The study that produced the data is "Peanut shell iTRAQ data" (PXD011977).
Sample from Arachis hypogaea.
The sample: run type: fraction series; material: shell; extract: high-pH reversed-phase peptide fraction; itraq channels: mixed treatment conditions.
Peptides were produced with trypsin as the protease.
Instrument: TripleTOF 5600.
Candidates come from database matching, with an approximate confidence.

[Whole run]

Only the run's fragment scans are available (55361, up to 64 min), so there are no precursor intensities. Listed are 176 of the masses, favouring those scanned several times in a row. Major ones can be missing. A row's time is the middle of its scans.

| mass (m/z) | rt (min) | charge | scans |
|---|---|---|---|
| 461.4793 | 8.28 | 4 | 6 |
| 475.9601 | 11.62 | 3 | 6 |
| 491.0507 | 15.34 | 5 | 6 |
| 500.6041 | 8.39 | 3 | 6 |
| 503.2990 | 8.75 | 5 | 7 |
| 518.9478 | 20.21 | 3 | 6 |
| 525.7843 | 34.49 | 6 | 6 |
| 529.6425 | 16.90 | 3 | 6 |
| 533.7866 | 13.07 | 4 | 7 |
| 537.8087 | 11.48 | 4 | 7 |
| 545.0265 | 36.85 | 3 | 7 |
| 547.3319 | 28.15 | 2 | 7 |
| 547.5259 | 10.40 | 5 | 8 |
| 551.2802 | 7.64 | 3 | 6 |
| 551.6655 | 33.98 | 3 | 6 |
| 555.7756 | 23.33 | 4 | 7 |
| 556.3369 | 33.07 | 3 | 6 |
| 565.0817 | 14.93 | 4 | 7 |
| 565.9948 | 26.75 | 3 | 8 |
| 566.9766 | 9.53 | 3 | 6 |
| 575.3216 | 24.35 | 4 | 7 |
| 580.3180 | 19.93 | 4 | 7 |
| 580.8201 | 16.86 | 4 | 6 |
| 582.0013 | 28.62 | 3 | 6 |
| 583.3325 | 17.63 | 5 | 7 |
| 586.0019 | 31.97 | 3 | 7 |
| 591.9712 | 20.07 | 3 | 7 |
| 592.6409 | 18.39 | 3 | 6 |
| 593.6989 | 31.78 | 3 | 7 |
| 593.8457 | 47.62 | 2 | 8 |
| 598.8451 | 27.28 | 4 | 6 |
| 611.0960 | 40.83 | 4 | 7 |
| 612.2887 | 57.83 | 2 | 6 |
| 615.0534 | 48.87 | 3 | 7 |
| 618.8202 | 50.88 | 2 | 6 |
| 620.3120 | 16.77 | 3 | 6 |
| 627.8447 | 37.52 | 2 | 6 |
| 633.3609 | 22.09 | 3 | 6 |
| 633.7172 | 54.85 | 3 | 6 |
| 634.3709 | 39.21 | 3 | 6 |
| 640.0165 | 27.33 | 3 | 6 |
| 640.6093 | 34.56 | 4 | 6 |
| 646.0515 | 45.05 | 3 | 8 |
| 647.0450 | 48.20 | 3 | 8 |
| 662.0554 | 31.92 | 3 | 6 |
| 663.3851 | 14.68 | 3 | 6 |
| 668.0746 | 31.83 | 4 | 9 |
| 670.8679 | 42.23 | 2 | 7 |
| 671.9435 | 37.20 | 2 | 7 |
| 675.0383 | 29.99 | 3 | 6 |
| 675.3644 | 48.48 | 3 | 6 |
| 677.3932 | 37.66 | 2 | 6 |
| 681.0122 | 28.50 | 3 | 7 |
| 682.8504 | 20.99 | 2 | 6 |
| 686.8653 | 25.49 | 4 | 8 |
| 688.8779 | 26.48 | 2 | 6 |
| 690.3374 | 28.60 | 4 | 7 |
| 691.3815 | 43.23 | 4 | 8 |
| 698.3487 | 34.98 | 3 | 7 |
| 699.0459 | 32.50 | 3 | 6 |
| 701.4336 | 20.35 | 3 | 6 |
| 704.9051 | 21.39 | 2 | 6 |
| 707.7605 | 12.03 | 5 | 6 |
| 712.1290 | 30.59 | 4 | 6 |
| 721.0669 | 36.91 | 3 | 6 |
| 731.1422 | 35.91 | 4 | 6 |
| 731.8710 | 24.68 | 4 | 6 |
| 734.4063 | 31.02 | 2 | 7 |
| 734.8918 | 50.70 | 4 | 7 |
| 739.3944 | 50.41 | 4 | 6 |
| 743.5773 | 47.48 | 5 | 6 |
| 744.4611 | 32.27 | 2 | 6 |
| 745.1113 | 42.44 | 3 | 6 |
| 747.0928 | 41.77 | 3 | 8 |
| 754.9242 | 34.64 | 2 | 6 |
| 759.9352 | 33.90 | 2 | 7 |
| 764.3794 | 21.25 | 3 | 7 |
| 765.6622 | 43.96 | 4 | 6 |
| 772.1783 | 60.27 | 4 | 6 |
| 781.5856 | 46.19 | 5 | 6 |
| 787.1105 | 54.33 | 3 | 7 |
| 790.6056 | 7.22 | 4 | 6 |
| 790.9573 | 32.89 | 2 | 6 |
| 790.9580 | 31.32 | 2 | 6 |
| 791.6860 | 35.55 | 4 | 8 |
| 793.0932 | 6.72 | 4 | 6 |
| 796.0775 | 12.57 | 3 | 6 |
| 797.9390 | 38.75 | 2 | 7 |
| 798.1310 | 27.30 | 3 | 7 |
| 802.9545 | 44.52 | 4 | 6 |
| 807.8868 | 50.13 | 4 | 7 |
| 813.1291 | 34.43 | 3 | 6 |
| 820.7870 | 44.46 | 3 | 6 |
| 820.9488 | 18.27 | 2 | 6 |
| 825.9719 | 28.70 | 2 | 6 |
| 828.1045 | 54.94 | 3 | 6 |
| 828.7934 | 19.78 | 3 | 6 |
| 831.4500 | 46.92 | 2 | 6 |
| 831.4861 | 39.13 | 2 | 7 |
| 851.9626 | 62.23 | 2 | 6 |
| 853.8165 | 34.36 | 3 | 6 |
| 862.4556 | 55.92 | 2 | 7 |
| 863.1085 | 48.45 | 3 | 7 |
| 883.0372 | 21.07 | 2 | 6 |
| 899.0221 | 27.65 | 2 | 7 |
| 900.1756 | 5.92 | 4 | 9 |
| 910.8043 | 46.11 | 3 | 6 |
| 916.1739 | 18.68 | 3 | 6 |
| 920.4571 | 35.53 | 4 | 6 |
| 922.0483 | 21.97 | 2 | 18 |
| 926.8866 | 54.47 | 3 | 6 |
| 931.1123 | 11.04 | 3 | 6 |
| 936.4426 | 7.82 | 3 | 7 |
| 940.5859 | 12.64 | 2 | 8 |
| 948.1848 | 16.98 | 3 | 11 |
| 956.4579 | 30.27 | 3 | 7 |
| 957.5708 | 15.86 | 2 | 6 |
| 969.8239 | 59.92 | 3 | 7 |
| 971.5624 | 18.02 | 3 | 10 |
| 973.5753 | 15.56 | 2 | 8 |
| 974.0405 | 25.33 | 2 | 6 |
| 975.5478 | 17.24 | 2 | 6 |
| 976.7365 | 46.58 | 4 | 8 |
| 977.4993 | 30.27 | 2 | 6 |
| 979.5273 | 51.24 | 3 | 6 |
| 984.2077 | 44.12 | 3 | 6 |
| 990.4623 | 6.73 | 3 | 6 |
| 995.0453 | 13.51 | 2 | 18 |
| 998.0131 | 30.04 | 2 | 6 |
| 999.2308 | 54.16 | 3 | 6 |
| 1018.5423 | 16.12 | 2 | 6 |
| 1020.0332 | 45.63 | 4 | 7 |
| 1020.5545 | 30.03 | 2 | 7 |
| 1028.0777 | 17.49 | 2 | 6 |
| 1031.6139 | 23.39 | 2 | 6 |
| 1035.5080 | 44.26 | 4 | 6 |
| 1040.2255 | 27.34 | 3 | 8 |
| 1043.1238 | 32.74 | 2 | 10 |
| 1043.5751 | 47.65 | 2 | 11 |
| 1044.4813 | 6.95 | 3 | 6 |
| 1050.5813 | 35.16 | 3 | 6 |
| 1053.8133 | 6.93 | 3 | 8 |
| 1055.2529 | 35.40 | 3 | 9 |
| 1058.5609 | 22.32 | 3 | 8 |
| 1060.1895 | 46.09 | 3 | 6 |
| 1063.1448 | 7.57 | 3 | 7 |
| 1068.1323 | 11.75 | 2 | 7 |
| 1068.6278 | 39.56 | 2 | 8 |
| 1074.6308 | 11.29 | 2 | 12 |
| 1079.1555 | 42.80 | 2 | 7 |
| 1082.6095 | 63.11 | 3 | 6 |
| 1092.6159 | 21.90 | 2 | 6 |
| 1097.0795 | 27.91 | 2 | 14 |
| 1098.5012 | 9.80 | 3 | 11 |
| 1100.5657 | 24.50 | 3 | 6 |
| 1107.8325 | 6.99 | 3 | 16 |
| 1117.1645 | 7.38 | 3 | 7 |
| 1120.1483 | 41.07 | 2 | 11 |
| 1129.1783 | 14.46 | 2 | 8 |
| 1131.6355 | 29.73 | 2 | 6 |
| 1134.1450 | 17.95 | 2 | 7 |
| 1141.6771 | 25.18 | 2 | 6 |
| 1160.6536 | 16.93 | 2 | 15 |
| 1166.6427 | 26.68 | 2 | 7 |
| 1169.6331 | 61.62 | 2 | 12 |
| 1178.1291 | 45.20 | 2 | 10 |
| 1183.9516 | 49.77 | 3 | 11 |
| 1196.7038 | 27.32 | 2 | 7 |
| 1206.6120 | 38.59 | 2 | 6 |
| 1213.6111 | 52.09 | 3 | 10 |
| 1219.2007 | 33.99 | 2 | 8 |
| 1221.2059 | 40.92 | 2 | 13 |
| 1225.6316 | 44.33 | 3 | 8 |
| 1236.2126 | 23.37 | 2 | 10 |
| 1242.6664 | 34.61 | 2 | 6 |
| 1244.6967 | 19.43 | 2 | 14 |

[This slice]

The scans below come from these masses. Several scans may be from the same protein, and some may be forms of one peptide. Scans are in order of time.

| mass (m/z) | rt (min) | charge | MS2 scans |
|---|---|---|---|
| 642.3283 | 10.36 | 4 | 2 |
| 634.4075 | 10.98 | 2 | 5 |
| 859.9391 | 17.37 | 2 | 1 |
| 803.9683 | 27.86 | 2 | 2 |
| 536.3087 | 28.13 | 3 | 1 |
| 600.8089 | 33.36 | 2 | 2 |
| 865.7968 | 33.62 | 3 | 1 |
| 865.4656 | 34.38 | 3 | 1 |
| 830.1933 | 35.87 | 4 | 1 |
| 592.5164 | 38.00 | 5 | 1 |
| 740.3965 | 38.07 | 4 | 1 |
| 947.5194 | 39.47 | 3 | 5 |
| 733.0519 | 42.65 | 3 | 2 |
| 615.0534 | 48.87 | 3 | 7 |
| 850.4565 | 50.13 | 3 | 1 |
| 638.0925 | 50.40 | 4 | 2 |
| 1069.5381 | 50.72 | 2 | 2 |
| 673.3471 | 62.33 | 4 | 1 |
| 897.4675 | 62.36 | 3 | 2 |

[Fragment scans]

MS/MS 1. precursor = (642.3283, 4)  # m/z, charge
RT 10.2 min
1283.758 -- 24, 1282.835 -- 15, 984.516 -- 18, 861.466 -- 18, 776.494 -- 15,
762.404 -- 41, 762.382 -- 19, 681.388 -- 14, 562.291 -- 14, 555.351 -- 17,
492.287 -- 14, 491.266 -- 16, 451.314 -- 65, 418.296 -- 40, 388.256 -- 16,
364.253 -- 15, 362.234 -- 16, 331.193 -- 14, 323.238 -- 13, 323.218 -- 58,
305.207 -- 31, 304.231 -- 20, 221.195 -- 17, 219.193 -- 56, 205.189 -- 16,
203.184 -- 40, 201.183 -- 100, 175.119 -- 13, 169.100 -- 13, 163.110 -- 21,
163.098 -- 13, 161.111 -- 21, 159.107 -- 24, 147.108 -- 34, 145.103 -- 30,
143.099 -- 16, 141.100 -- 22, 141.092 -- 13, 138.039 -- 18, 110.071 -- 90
Ions assigned: y1 (451.314); b5 (762.404); y4 (776.494); b6 (861.466)
Proposed sequence: [+304.2054]-ADAAEVPAASDSTN[+0.9840]ANPEVK[+304.2054] (0.25); [+304.2054]-ADAAEVPAASDSTNANPEVK[+304.2054] at M+1 (0.20); [+304.2054]-ADAAEVPAASDSTNAN[+0.9840]PEVK[+304.2054] (0.15); another sequence or form (0.40)
Either deamidation, or the instrument picked a heavier isotope.
Source protein: Clustered mitochondria protein homolog (Ahy_A08g040321, A0A445BZL8), if the peptide is right

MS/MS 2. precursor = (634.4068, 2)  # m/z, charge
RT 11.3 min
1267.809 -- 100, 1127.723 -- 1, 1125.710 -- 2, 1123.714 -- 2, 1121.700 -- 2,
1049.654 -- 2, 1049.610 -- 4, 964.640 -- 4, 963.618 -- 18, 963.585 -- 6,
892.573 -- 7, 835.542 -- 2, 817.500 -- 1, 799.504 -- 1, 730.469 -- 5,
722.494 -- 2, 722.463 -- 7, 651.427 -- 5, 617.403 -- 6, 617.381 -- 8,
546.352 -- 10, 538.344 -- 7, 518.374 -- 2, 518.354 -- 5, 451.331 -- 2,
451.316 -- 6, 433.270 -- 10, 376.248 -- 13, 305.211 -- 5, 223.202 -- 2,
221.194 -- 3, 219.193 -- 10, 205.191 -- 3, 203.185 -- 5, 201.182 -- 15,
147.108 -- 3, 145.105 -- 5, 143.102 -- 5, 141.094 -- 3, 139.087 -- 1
Ions assigned: tag ion (305.211); b1 (376.248); b2 (433.270); y1 (451.316); a3 (518.354); y2 (538.344); b3 (546.352); b4 (617.381); y3 (651.427); y4 (722.463); b5 (730.469); b6-H2O (799.504); b6 (817.500); y5 (835.542); y6 (892.573); precursor (1267.809)
Proposed sequence: [+304.2054]-AGIALSK[+304.2054] (0.99)
Source protein: Glyceraldehyde-3-phosphate dehydrogenase (Ahy_A03g014022, A0A445DWQ9)

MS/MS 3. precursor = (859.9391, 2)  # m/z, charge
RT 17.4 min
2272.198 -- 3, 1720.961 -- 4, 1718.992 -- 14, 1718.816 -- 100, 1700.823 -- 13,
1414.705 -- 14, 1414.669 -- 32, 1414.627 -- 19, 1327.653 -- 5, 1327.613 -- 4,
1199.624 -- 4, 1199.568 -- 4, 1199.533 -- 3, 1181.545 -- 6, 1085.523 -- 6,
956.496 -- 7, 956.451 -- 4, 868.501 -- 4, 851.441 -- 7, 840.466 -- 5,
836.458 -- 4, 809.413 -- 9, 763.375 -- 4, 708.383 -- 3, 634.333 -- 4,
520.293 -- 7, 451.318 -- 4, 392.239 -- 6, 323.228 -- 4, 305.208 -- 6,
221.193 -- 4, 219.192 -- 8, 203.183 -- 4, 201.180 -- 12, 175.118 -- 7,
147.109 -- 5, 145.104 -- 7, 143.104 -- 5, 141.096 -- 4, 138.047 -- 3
Ions assigned: y1 (175.118); tag ion (305.208); b1 (392.239); b2 (520.293); b3 (634.333); y6 (708.383); b4 (763.375); y7 (809.413); precursor-NH3(2+) (851.441); y8 (956.496); y9 (1085.523); y10-H2O (1181.545); b8 (1199.568); y11 (1327.613)
Proposed sequence: [+304.2054]-SQNEFTSTMLTR (0.99)
Source protein: Glycine-rich protein (Ahy_B05g077971, A0A444Z604)

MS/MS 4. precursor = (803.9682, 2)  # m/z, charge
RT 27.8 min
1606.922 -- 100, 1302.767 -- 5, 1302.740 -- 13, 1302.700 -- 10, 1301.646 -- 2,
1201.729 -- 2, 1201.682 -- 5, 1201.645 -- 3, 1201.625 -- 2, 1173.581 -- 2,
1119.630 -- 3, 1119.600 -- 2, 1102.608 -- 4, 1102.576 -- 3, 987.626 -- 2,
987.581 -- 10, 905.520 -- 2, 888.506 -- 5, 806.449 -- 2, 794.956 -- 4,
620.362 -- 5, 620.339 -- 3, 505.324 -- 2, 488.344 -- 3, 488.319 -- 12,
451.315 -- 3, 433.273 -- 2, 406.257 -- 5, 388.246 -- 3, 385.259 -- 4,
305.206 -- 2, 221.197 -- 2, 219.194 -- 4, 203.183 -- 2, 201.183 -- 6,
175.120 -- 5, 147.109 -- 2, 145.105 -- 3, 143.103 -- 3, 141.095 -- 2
Ions assigned: y1 (175.120); b1 (406.257); y4 (488.319); b2 (505.324); b3 (620.362); precursor-H2O(2+) (794.956); b5 (806.449); y8 (888.506); b6 (905.520); y9 (987.581); y10 (1102.608); b8 (1119.630); y11 (1201.682); precursor (1606.922)
Proposed sequence: [+304.2054]-TVDVSVVDLTVR (0.99)
Source protein: Glyceraldehyde-3-phosphate dehydrogenase (Ahy_A03g014022, A0A445DWQ9)

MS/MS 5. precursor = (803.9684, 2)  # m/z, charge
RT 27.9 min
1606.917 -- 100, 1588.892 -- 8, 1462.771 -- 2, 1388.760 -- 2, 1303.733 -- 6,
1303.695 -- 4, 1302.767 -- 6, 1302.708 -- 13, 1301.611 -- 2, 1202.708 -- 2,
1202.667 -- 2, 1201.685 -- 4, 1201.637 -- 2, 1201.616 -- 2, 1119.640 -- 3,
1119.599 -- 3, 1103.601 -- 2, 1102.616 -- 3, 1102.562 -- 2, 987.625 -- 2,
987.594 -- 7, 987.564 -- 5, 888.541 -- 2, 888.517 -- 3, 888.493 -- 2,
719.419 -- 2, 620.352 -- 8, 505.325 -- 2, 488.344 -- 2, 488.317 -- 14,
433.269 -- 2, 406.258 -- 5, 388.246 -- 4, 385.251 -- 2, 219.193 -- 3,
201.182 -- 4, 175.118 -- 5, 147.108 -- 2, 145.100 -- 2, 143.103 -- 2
The same precursor as scan 4 and at about the same time. Recurring here: scan 4's b3, b8, y1, y4, y8, y9, y10 and y11.
Ions assigned: y1 (175.118); b1 (406.258); y4 (488.317); b2 (505.325); b3 (620.352); b4 (719.419); y8 (888.517); y9 (987.594); y10 (1102.616); b8 (1119.640); y11 (1201.685); precursor (1606.917)
Proposed sequence: [+304.2054]-TVDVSVVDLTVR (0.99)
Source protein: Glyceraldehyde-3-phosphate dehydrogenase (Ahy_A03g014022, A0A445DWQ9)

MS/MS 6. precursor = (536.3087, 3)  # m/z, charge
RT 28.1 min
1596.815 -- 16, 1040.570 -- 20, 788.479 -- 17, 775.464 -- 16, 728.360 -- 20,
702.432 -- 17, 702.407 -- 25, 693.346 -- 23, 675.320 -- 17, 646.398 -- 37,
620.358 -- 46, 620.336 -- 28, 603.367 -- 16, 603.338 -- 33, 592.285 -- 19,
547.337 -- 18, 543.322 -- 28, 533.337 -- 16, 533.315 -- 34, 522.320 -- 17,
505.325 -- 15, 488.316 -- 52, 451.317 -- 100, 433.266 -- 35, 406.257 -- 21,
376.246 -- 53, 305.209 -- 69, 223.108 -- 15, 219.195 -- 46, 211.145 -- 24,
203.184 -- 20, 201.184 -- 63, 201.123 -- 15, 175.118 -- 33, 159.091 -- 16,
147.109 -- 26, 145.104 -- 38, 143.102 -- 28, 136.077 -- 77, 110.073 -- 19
Same neutral mass as scan 4, at another charge and at about the same time. The peaks in common include scan 4's b1, b2, b3, y1 and y4.
Ions assigned: y1 (175.118); tag ion (305.209); b1 (406.257); y4 (488.316); b2 (505.325); y5 (603.338); b3 (620.358); y6 (702.407)
Proposed sequence: [+304.2054]-TVDVSVVDLTVR (0.99)
Source protein: Glyceraldehyde-3-phosphate dehydrogenase (Ahy_A03g014022, A0A445DWQ9)

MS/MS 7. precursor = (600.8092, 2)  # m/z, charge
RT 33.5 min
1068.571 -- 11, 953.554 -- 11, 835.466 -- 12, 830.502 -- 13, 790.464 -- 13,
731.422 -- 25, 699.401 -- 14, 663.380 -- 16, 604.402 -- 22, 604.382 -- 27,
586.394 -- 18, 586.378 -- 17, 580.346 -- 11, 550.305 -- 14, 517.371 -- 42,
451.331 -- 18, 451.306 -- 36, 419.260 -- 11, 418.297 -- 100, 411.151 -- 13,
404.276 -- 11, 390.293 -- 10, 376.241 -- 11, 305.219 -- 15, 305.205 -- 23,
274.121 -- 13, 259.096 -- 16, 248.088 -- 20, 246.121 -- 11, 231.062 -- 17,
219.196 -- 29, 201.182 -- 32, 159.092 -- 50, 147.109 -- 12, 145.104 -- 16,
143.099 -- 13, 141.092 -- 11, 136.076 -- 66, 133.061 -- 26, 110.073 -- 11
Ions assigned: y1 (133.061); imm Y (136.076); imm W (159.092); y2-NH3 (231.062); y2 (248.088); int(SW) (274.121); y3 (411.151); b1 (418.297); b2 (517.371); b3-H2O (586.394); b3 (604.402); b5 (953.554); b6 (1068.571)
Proposed sequence: [+304.2054]-IVSWYDN (0.70); [+304.2054]-LVSWYDN (0.30)
I/L variants: identical fragment masses.
Source protein: Glyceraldehyde-3-phosphate dehydrogenase (Ahy_A03g014022, A0A445DWQ9)

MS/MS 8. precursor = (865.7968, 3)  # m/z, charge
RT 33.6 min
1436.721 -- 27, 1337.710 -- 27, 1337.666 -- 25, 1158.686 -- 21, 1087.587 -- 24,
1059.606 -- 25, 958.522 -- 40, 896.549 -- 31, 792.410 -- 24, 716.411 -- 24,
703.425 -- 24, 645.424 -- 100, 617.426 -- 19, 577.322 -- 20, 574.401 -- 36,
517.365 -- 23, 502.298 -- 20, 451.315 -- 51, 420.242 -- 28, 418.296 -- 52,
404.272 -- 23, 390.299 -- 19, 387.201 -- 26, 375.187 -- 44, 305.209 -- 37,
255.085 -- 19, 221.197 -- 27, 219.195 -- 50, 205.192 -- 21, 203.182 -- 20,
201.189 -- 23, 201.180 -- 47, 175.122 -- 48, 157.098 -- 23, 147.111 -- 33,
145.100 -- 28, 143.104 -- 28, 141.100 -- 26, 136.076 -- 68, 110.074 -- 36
Ions assigned: imm Y (136.076); y1 (175.122); a1 (390.299); b1 (418.296); y4 (502.298); b2 (517.365); a4 (617.426); b4 (645.424); b7 (896.549); y9 (958.522); b8 (1059.606); y10 (1087.587); b9 (1158.686); y13 (1436.721)
Proposed sequence: [+304.2054]-LVGAPPGYVGYEEGGQLTEVVR at M+1 (0.90)
Source protein: Clp R domain-containing protein (Ahy_B10g104581, A0A444X5V2)

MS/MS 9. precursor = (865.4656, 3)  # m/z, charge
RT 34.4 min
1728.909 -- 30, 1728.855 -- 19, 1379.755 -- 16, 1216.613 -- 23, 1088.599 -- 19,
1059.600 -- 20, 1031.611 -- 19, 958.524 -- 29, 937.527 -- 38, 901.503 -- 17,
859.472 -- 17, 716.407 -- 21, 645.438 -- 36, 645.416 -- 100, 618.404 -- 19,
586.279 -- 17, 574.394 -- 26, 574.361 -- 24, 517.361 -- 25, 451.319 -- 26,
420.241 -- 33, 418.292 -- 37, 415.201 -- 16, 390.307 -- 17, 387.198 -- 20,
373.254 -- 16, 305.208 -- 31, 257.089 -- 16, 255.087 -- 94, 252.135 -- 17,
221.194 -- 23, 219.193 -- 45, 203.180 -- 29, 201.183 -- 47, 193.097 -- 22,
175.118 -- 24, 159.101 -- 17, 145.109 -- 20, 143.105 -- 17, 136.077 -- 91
Ions assigned: imm Y (136.077); y1 (175.118); tag ion (305.208); y3 (373.254); a1 (390.307); b1 (418.292); b2 (517.361); b3 (574.394); b4 (645.416); precursor-H2O(3+) (859.472); y8 (901.503); y9 (958.524); a8 (1031.611); b8 (1059.600); y11 (1216.613)
Proposed sequence: [+304.2054]-LVGAPPGYVGYEEGGQLTEVVR (0.90)
Source protein: Clp R domain-containing protein (Ahy_B10g104581, A0A444X5V2)

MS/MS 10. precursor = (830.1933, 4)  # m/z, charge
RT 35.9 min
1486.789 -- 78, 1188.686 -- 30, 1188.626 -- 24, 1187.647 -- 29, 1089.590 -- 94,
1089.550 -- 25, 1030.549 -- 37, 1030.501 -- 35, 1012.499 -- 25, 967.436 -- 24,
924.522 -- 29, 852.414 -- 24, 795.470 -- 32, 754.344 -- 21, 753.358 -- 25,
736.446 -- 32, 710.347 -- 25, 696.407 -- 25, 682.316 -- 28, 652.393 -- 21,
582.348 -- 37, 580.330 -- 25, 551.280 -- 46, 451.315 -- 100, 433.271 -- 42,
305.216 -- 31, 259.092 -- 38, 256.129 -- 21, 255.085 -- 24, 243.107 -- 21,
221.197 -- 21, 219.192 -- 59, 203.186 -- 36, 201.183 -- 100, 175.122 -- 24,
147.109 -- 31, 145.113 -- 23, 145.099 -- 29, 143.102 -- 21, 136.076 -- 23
Ions assigned: y1 (451.315); b2 (551.280); y2 (582.348); b3 (682.316); y3 (696.407); b4 (753.358); y4 (795.470); b5 (852.414); y5 (924.522); b6 (967.436); b15-H2O(2+) (1089.550); b17-H2O(2+) (1188.626); b8 (1486.789)
Proposed sequence: [+304.2054]-MDMAVDSK[+304.2054]PGEALNQVVEVNMK[+304.2054] (0.99)
Source protein: Amine oxidase (Ahy_B03g068718, A0A445AAM6)

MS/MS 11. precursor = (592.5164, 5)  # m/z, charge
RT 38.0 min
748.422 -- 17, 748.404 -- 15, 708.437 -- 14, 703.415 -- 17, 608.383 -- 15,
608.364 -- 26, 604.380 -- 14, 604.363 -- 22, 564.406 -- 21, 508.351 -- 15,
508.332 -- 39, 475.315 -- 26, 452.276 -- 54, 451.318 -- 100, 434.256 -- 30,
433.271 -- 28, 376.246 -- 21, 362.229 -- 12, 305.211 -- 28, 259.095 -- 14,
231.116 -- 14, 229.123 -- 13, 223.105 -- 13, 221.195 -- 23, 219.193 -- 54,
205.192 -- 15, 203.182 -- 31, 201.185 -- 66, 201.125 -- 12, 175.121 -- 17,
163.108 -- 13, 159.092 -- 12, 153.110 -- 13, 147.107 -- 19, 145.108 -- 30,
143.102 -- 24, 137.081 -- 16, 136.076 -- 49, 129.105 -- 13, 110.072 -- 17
Ions assigned: tag ion (305.211); b1 (376.246); b2 (433.271); y1 (451.318); y2 (508.332); b5 (748.422)
Proposed sequence: [+304.2054]-AGLSDPNRPIASFMFMGPTGVGK[+304.2054] (0.60); another sequence or form (0.40)
Source protein: Clp R domain-containing protein (Ahy_B10g104581, A0A444X5V2), if the peptide is right

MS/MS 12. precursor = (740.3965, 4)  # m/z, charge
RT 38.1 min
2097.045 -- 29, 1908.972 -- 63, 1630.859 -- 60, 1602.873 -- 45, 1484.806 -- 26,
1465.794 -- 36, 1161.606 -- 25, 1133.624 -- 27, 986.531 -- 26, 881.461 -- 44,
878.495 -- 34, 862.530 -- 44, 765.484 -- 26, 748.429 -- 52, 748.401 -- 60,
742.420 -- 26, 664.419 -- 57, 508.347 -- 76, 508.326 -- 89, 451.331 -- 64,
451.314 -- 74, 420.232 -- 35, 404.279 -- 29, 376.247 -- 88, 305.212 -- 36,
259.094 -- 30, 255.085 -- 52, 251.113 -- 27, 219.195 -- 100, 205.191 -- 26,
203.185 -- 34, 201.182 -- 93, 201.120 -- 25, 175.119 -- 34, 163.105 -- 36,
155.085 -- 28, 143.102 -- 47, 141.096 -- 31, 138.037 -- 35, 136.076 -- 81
Ions assigned: tag ion (305.212); b1 (376.247); y1 (451.314); y2 (508.347); y4 (664.419); b12(2+) (742.420); b5 (748.401); y5 (765.484); y6 (862.530); b14(2+) (881.461); b12-H2O (1465.794); a13 (1602.873); b13 (1630.859); b15 (1908.972); b17 (2097.045)
Proposed sequence: [+304.2054]-AGLSDPNRPIASFMFMGPTGVGK[+304.2054] (0.99)
Source protein: Clp R domain-containing protein (Ahy_B10g104581, A0A444X5V2)

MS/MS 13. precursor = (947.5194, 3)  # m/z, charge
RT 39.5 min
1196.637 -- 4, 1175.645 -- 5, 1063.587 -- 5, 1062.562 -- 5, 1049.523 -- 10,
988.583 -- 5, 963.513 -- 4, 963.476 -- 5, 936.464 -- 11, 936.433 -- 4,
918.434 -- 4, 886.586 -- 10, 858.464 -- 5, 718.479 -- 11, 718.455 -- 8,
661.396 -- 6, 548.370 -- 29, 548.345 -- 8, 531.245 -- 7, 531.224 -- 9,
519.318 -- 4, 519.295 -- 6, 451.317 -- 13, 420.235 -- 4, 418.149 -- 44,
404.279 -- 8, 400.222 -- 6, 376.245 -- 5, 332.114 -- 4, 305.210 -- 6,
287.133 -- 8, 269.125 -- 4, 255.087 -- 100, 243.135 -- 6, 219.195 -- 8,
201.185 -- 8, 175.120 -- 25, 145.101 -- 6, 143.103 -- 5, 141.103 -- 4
Ions assigned: tag ion (305.210); b1 (376.245); y1 (451.317); y2 (548.370); b6-H2O (858.464); b7 (963.513); b8 (1062.562); b9 (1175.645)
Proposed sequence: [+304.2054]-AGLDNTSVLQATDDFIAQQPK[+304.2054] (0.90)
Source protein: Clp R domain-containing protein (Ahy_B10g104581, A0A444X5V2)

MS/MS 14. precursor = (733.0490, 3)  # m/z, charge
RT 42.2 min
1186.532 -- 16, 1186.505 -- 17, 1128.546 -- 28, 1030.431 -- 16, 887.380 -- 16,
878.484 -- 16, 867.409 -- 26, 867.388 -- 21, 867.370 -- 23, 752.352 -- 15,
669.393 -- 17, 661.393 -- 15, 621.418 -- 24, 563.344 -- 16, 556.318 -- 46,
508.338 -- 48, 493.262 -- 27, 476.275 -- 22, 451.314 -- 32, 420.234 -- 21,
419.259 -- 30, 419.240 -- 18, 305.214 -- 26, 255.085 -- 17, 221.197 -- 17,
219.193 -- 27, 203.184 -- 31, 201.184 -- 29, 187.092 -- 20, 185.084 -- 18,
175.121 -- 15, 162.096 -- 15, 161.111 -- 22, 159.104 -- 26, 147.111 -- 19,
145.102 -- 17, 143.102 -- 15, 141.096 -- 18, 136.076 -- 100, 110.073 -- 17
Ions assigned: imm H (110.073); imm Y (136.076); y1 (175.121); tag ion (305.214); b1 (419.259); b2 (556.318); b3 (669.393); y7 (887.380); y10 (1186.532)
Proposed sequence: [+304.2054]-NHLLEVGLEGFYDETR at M+1 (0.50); another sequence or form (0.50)
Source protein: mannan endo-1,4-beta-mannosidase (Ahy_B06g080843, A0A444YJ38), if the peptide is right

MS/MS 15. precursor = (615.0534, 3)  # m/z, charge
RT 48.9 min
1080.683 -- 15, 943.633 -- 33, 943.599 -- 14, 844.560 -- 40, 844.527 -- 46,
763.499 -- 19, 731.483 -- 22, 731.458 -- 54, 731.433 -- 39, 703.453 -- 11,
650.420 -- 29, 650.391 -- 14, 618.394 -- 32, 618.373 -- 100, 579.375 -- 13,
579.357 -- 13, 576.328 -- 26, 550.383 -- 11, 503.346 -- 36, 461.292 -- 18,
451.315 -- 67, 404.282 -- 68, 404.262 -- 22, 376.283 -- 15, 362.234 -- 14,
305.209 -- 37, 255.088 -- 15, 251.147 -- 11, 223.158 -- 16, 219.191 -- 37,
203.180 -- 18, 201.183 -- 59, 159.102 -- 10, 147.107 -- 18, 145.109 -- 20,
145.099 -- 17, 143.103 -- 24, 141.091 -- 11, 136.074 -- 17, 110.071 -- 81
Ions assigned: imm H (110.071); a1 (376.283); b1 (404.282); b2 (503.346); y2 (579.375); b3 (618.373); y3 (650.420); b4 (731.458); y4 (763.499); b5 (844.560); b6 (943.599); b7 (1080.683)
Proposed sequence: [+304.2054]-VVDLIVHIAK[+304.2054]Q (0.99)
Source protein: Glyceraldehyde-3-phosphate dehydrogenase (Ahy_A03g014022, A0A445DWQ9)

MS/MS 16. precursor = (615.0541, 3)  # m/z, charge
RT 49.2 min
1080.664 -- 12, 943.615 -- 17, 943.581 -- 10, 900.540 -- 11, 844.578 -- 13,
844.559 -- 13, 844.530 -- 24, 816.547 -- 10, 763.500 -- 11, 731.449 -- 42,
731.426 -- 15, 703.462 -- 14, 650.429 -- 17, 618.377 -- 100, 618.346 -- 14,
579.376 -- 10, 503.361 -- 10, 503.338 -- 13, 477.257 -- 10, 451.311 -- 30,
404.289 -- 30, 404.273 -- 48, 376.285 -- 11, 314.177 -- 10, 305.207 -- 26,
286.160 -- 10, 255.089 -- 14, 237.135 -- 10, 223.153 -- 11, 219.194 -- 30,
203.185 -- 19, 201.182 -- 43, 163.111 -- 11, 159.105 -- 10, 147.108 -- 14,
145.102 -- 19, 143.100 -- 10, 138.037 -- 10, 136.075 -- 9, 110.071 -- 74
The same precursor as scan 15 and at about the same time. Recurring here: that scan's b1, b3, b4, b5, b6, b7, y2 and y4.
Ions assigned: imm H (110.071); int(VH) (237.135); a1 (376.285); b1 (404.289); y2 (579.376); b3 (618.377); a4 (703.462); b4 (731.449); y4 (763.500); a5 (816.547); b5 (844.559); y5 (900.540); b6 (943.615); b7 (1080.664)
Proposed sequence: [+304.2054]-VVDLIVHIAK[+304.2054]Q (0.99)
Source protein: Glyceraldehyde-3-phosphate dehydrogenase (Ahy_A03g014022, A0A445DWQ9)

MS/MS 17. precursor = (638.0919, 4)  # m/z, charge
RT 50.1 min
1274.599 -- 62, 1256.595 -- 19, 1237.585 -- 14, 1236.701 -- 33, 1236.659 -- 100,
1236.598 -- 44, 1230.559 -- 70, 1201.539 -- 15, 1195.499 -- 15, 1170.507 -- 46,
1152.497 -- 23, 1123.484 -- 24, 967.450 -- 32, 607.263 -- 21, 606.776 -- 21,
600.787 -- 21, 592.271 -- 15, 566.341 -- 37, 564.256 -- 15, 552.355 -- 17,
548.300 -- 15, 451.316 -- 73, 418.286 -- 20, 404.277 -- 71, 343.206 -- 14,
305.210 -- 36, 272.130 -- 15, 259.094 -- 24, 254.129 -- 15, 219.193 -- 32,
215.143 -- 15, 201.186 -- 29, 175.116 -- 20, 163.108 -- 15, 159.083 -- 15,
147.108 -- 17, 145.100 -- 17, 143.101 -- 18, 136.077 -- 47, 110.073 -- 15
Ions assigned: imm Y (136.077); tag ion (305.210); b1 (404.277); y1 (451.316); y2 (566.341); b6 (967.450)
Proposed sequence: [+304.2054]-VFEDGDLQTLGLLDYDK[+304.2054] (0.90)
Source protein: carotenoid 9,10-dioxygenase (Ahy_B08g089822, A0A444XYY6)

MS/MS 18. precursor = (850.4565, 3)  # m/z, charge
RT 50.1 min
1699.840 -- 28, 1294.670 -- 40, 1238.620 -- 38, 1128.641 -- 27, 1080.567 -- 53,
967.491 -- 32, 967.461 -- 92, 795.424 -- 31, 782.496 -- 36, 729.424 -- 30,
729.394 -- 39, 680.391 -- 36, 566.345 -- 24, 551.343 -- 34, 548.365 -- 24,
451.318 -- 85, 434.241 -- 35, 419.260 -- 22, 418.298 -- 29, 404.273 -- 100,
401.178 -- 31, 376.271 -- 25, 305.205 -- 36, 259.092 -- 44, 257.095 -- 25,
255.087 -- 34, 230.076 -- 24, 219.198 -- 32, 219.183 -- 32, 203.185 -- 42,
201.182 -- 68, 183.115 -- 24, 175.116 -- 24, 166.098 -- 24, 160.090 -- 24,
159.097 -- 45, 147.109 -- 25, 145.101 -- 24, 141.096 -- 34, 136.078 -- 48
Same neutral mass as scan 17, at another charge and at about the same time. Recurring here: scan 17's b1, b6, y1 and y2.
Ions assigned: imm Y (136.078); b1 (404.273); y1 (451.318); b2 (551.343); y2 (566.345); b3 (680.391); y3 (729.394); b4 (795.424); b6 (967.461); b7 (1080.567)
Proposed sequence: [+304.2054]-VFEDGDLQTLGLLDYDK[+304.2054] (0.99)
Source protein: carotenoid 9,10-dioxygenase (Ahy_B08g089822, A0A444XYY6)

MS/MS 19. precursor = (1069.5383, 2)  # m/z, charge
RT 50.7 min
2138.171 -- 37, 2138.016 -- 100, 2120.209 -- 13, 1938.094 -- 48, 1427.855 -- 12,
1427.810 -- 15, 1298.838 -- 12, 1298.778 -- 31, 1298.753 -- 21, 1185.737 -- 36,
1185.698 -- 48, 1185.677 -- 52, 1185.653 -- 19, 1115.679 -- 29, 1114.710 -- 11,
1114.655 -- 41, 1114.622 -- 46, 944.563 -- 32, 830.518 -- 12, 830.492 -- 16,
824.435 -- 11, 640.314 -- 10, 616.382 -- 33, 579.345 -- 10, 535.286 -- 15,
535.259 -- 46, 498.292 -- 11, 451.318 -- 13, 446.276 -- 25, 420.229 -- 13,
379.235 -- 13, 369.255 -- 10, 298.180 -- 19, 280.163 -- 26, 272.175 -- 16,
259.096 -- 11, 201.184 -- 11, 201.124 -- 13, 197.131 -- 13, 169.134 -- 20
Ions assigned: y2 (272.175); b2 (535.259)
Proposed sequence: [+304.2054]-DDPTIFAWELMNEPR (0.60); another sequence or form (0.40)
Source protein: mannan endo-1,4-beta-mannosidase (Ahy_B06g080843, A0A444YJ38), if the peptide is right

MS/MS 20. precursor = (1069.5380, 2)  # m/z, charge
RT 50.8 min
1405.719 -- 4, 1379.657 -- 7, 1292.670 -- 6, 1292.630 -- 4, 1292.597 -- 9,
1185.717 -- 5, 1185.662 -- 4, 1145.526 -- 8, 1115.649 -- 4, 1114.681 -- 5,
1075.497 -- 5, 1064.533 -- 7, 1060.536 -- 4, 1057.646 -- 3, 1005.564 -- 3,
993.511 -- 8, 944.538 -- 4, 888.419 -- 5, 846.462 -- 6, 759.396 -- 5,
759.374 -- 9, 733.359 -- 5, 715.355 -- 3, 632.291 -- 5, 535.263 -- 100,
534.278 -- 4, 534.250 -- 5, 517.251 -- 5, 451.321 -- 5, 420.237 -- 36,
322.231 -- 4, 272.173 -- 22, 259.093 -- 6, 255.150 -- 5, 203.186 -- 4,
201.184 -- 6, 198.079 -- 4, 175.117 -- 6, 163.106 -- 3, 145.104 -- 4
Ions assigned: y1 (175.117); y2 (272.173); b1 (420.237); b2-H2O (517.251); b2 (535.263); b4-H2O (715.355); b4 (733.359); y6 (759.374); y7 (888.419); b6 (993.511); b7 (1064.533); y9 (1145.526); y10 (1292.597); b9 (1379.657)
Proposed sequence: [+304.2054]-DDPTIFAWELMNEPR (0.99)
Source protein: mannan endo-1,4-beta-mannosidase (Ahy_B06g080843, A0A444YJ38)

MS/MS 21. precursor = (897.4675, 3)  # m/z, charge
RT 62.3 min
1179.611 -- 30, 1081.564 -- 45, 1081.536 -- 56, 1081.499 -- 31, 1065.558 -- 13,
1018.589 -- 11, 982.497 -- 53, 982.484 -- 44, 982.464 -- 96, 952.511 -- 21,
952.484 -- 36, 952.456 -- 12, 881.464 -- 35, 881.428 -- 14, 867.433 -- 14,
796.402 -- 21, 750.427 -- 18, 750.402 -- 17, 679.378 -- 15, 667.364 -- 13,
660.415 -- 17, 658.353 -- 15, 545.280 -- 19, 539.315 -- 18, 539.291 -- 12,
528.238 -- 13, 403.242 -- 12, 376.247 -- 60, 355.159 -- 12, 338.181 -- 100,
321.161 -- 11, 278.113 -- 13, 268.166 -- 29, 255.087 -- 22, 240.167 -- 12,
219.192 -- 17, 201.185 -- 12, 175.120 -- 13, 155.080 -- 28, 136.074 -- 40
Ions assigned: imm Y (136.074); int(PG) (155.080); y1 (175.120); int(PGL) (268.166); int(YN) (278.113); y2-NH3 (321.161); y2 (338.181); b1 (376.247); b2 (539.315); int(PGLYNL) (658.353); b3 (667.364); y5 (679.378); y6 (750.427); b4 (796.402); y7 (881.464); y8 (952.484); b6 (982.484); y9 (1065.558); b7 (1081.536); y10 (1179.611)
Proposed sequence: [+304.2054]-AYQEADVPGLYNLAMAIIDYR (0.99)
Source protein: a variant or close relative of Clustered mitochondria protein homolog (Ahy_A08g040321, A0A445BZL8)

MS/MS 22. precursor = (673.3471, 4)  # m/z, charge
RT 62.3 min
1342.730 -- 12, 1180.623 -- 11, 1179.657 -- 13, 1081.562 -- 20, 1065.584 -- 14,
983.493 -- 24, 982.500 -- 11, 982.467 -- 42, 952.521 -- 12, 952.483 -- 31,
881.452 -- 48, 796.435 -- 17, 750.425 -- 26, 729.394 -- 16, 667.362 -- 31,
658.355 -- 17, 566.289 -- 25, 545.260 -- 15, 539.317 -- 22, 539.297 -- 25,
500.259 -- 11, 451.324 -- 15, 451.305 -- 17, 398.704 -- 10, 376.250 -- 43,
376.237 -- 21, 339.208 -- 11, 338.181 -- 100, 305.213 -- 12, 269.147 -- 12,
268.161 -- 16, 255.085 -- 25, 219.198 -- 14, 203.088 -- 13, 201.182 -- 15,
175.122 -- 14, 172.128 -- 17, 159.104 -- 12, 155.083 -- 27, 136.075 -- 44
Same neutral mass as scan 21, in a different charge state and at about the same time. Shared peaks include that scan's b2, b3, b6, y1, y2, y6, y7 and y8.
Ions assigned: imm Y (136.075); y1 (175.122); tag ion (305.213); y2 (338.181); b1 (376.250); b2 (539.317); y4 (566.289); int(PGLYNL) (658.355); b3 (667.362); y6 (750.425); y14-H2O(2+) (796.435); y7 (881.452); y8 (952.483); b6 (982.467); y9 (1065.584); b7 (1081.562)
Proposed sequence: [+304.2054]-AYQEADVPGLYNLAMAIIDYR (0.99)
Source protein: a variant or close relative of Clustered mitochondria protein homolog (Ahy_A08g040321, A0A445BZL8)

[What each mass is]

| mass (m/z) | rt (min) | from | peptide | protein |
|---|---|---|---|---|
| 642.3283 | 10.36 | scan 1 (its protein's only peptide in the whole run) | [+304.2054]-ADAAEVPAASDSTN[+0.9840]ANPEVK[+304.2054] (only a guess) | Clustered mitochondria protein homolog (A0A445BZL8), if the peptide is right (rests on one peptide) |
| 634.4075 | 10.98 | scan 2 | [+304.2054]-AGIALSK[+304.2054] | Glyceraldehyde-3-phosphate dehydrogenase (A0A445DWQ9) |
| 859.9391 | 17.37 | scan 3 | [+304.2054]-SQNEFTSTMLTR | Glycine-rich protein (A0A444Z604) |
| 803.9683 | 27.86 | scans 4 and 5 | [+304.2054]-TVDVSVVDLTVR | Glyceraldehyde-3-phosphate dehydrogenase (A0A445DWQ9) |
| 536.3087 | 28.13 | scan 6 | [+304.2054]-TVDVSVVDLTVR | Glyceraldehyde-3-phosphate dehydrogenase (A0A445DWQ9) |
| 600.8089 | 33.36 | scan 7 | [+304.2054]-IVSWYDN (I or L uncertain) | Glyceraldehyde-3-phosphate dehydrogenase (A0A445DWQ9) |
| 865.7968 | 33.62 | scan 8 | [+304.2054]-LVGAPPGYVGYEEGGQLTEVVR at M+1 | Clp R domain-containing protein (A0A444X5V2) |
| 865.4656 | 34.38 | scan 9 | [+304.2054]-LVGAPPGYVGYEEGGQLTEVVR | Clp R domain-containing protein (A0A444X5V2) |
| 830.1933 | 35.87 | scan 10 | [+304.2054]-MDMAVDSK[+304.2054]PGEALNQVVEVNMK[+304.2054] | Amine oxidase (A0A445AAM6) |
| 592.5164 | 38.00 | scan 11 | [+304.2054]-AGLSDPNRPIASFMFMGPTGVGK[+304.2054] (uncertain) | Clp R domain-containing protein (A0A444X5V2), if the peptide is right |
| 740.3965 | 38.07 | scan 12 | [+304.2054]-AGLSDPNRPIASFMFMGPTGVGK[+304.2054] | Clp R domain-containing protein (A0A444X5V2) |
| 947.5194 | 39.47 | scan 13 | [+304.2054]-AGLDNTSVLQATDDFIAQQPK[+304.2054] | Clp R domain-containing protein (A0A444X5V2) |
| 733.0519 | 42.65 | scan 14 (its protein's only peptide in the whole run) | [+304.2054]-NHLLEVGLEGFYDETR at M+1 (uncertain) | mannan endo-1,4-beta-mannosidase (A0A444YJ38), if the peptide is right (rests on one peptide) |
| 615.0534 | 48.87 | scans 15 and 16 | [+304.2054]-VVDLIVHIAK[+304.2054]Q | Glyceraldehyde-3-phosphate dehydrogenase (A0A445DWQ9) |
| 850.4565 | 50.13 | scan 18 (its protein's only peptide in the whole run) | [+304.2054]-VFEDGDLQTLGLLDYDK[+304.2054] | carotenoid 9,10-dioxygenase (A0A444XYY6) (rests on one peptide) |
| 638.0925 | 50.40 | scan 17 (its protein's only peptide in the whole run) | [+304.2054]-VFEDGDLQTLGLLDYDK[+304.2054] | carotenoid 9,10-dioxygenase (A0A444XYY6) (rests on one peptide) |
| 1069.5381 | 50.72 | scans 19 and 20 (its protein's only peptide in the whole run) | [+304.2054]-DDPTIFAWELMNEPR | mannan endo-1,4-beta-mannosidase (A0A444YJ38) (rests on one peptide) |
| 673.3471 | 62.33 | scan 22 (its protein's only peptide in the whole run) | [+304.2054]-AYQEADVPGLYNLAMAIIDYR | a variant or close relative of Clustered mitochondria protein homolog (A0A445BZL8) (rests on one peptide) |
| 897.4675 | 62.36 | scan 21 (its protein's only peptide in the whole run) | [+304.2054]-AYQEADVPGLYNLAMAIIDYR | a variant or close relative of Clustered mitochondria protein homolog (A0A445BZL8) (rests on one peptide) |

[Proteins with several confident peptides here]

- Scans 2, 4, 5, 6, 7, 15 and 16: 4 peptides of Glyceraldehyde-3-phosphate dehydrogenase (Ahy_A03g014022, A0A445DWQ9). These scans cover residues 239-250, 301-307, 312-318 and 326-336 of its 336 residues.
- Scans 8, 9, 12 and 13: 3 peptides of Clp R domain-containing protein (Ahy_B10g104581, A0A444X5V2). These scans cover residues 140-160, 680-702 and 737-758 of its 978 residues. Scan 11 may belong here too.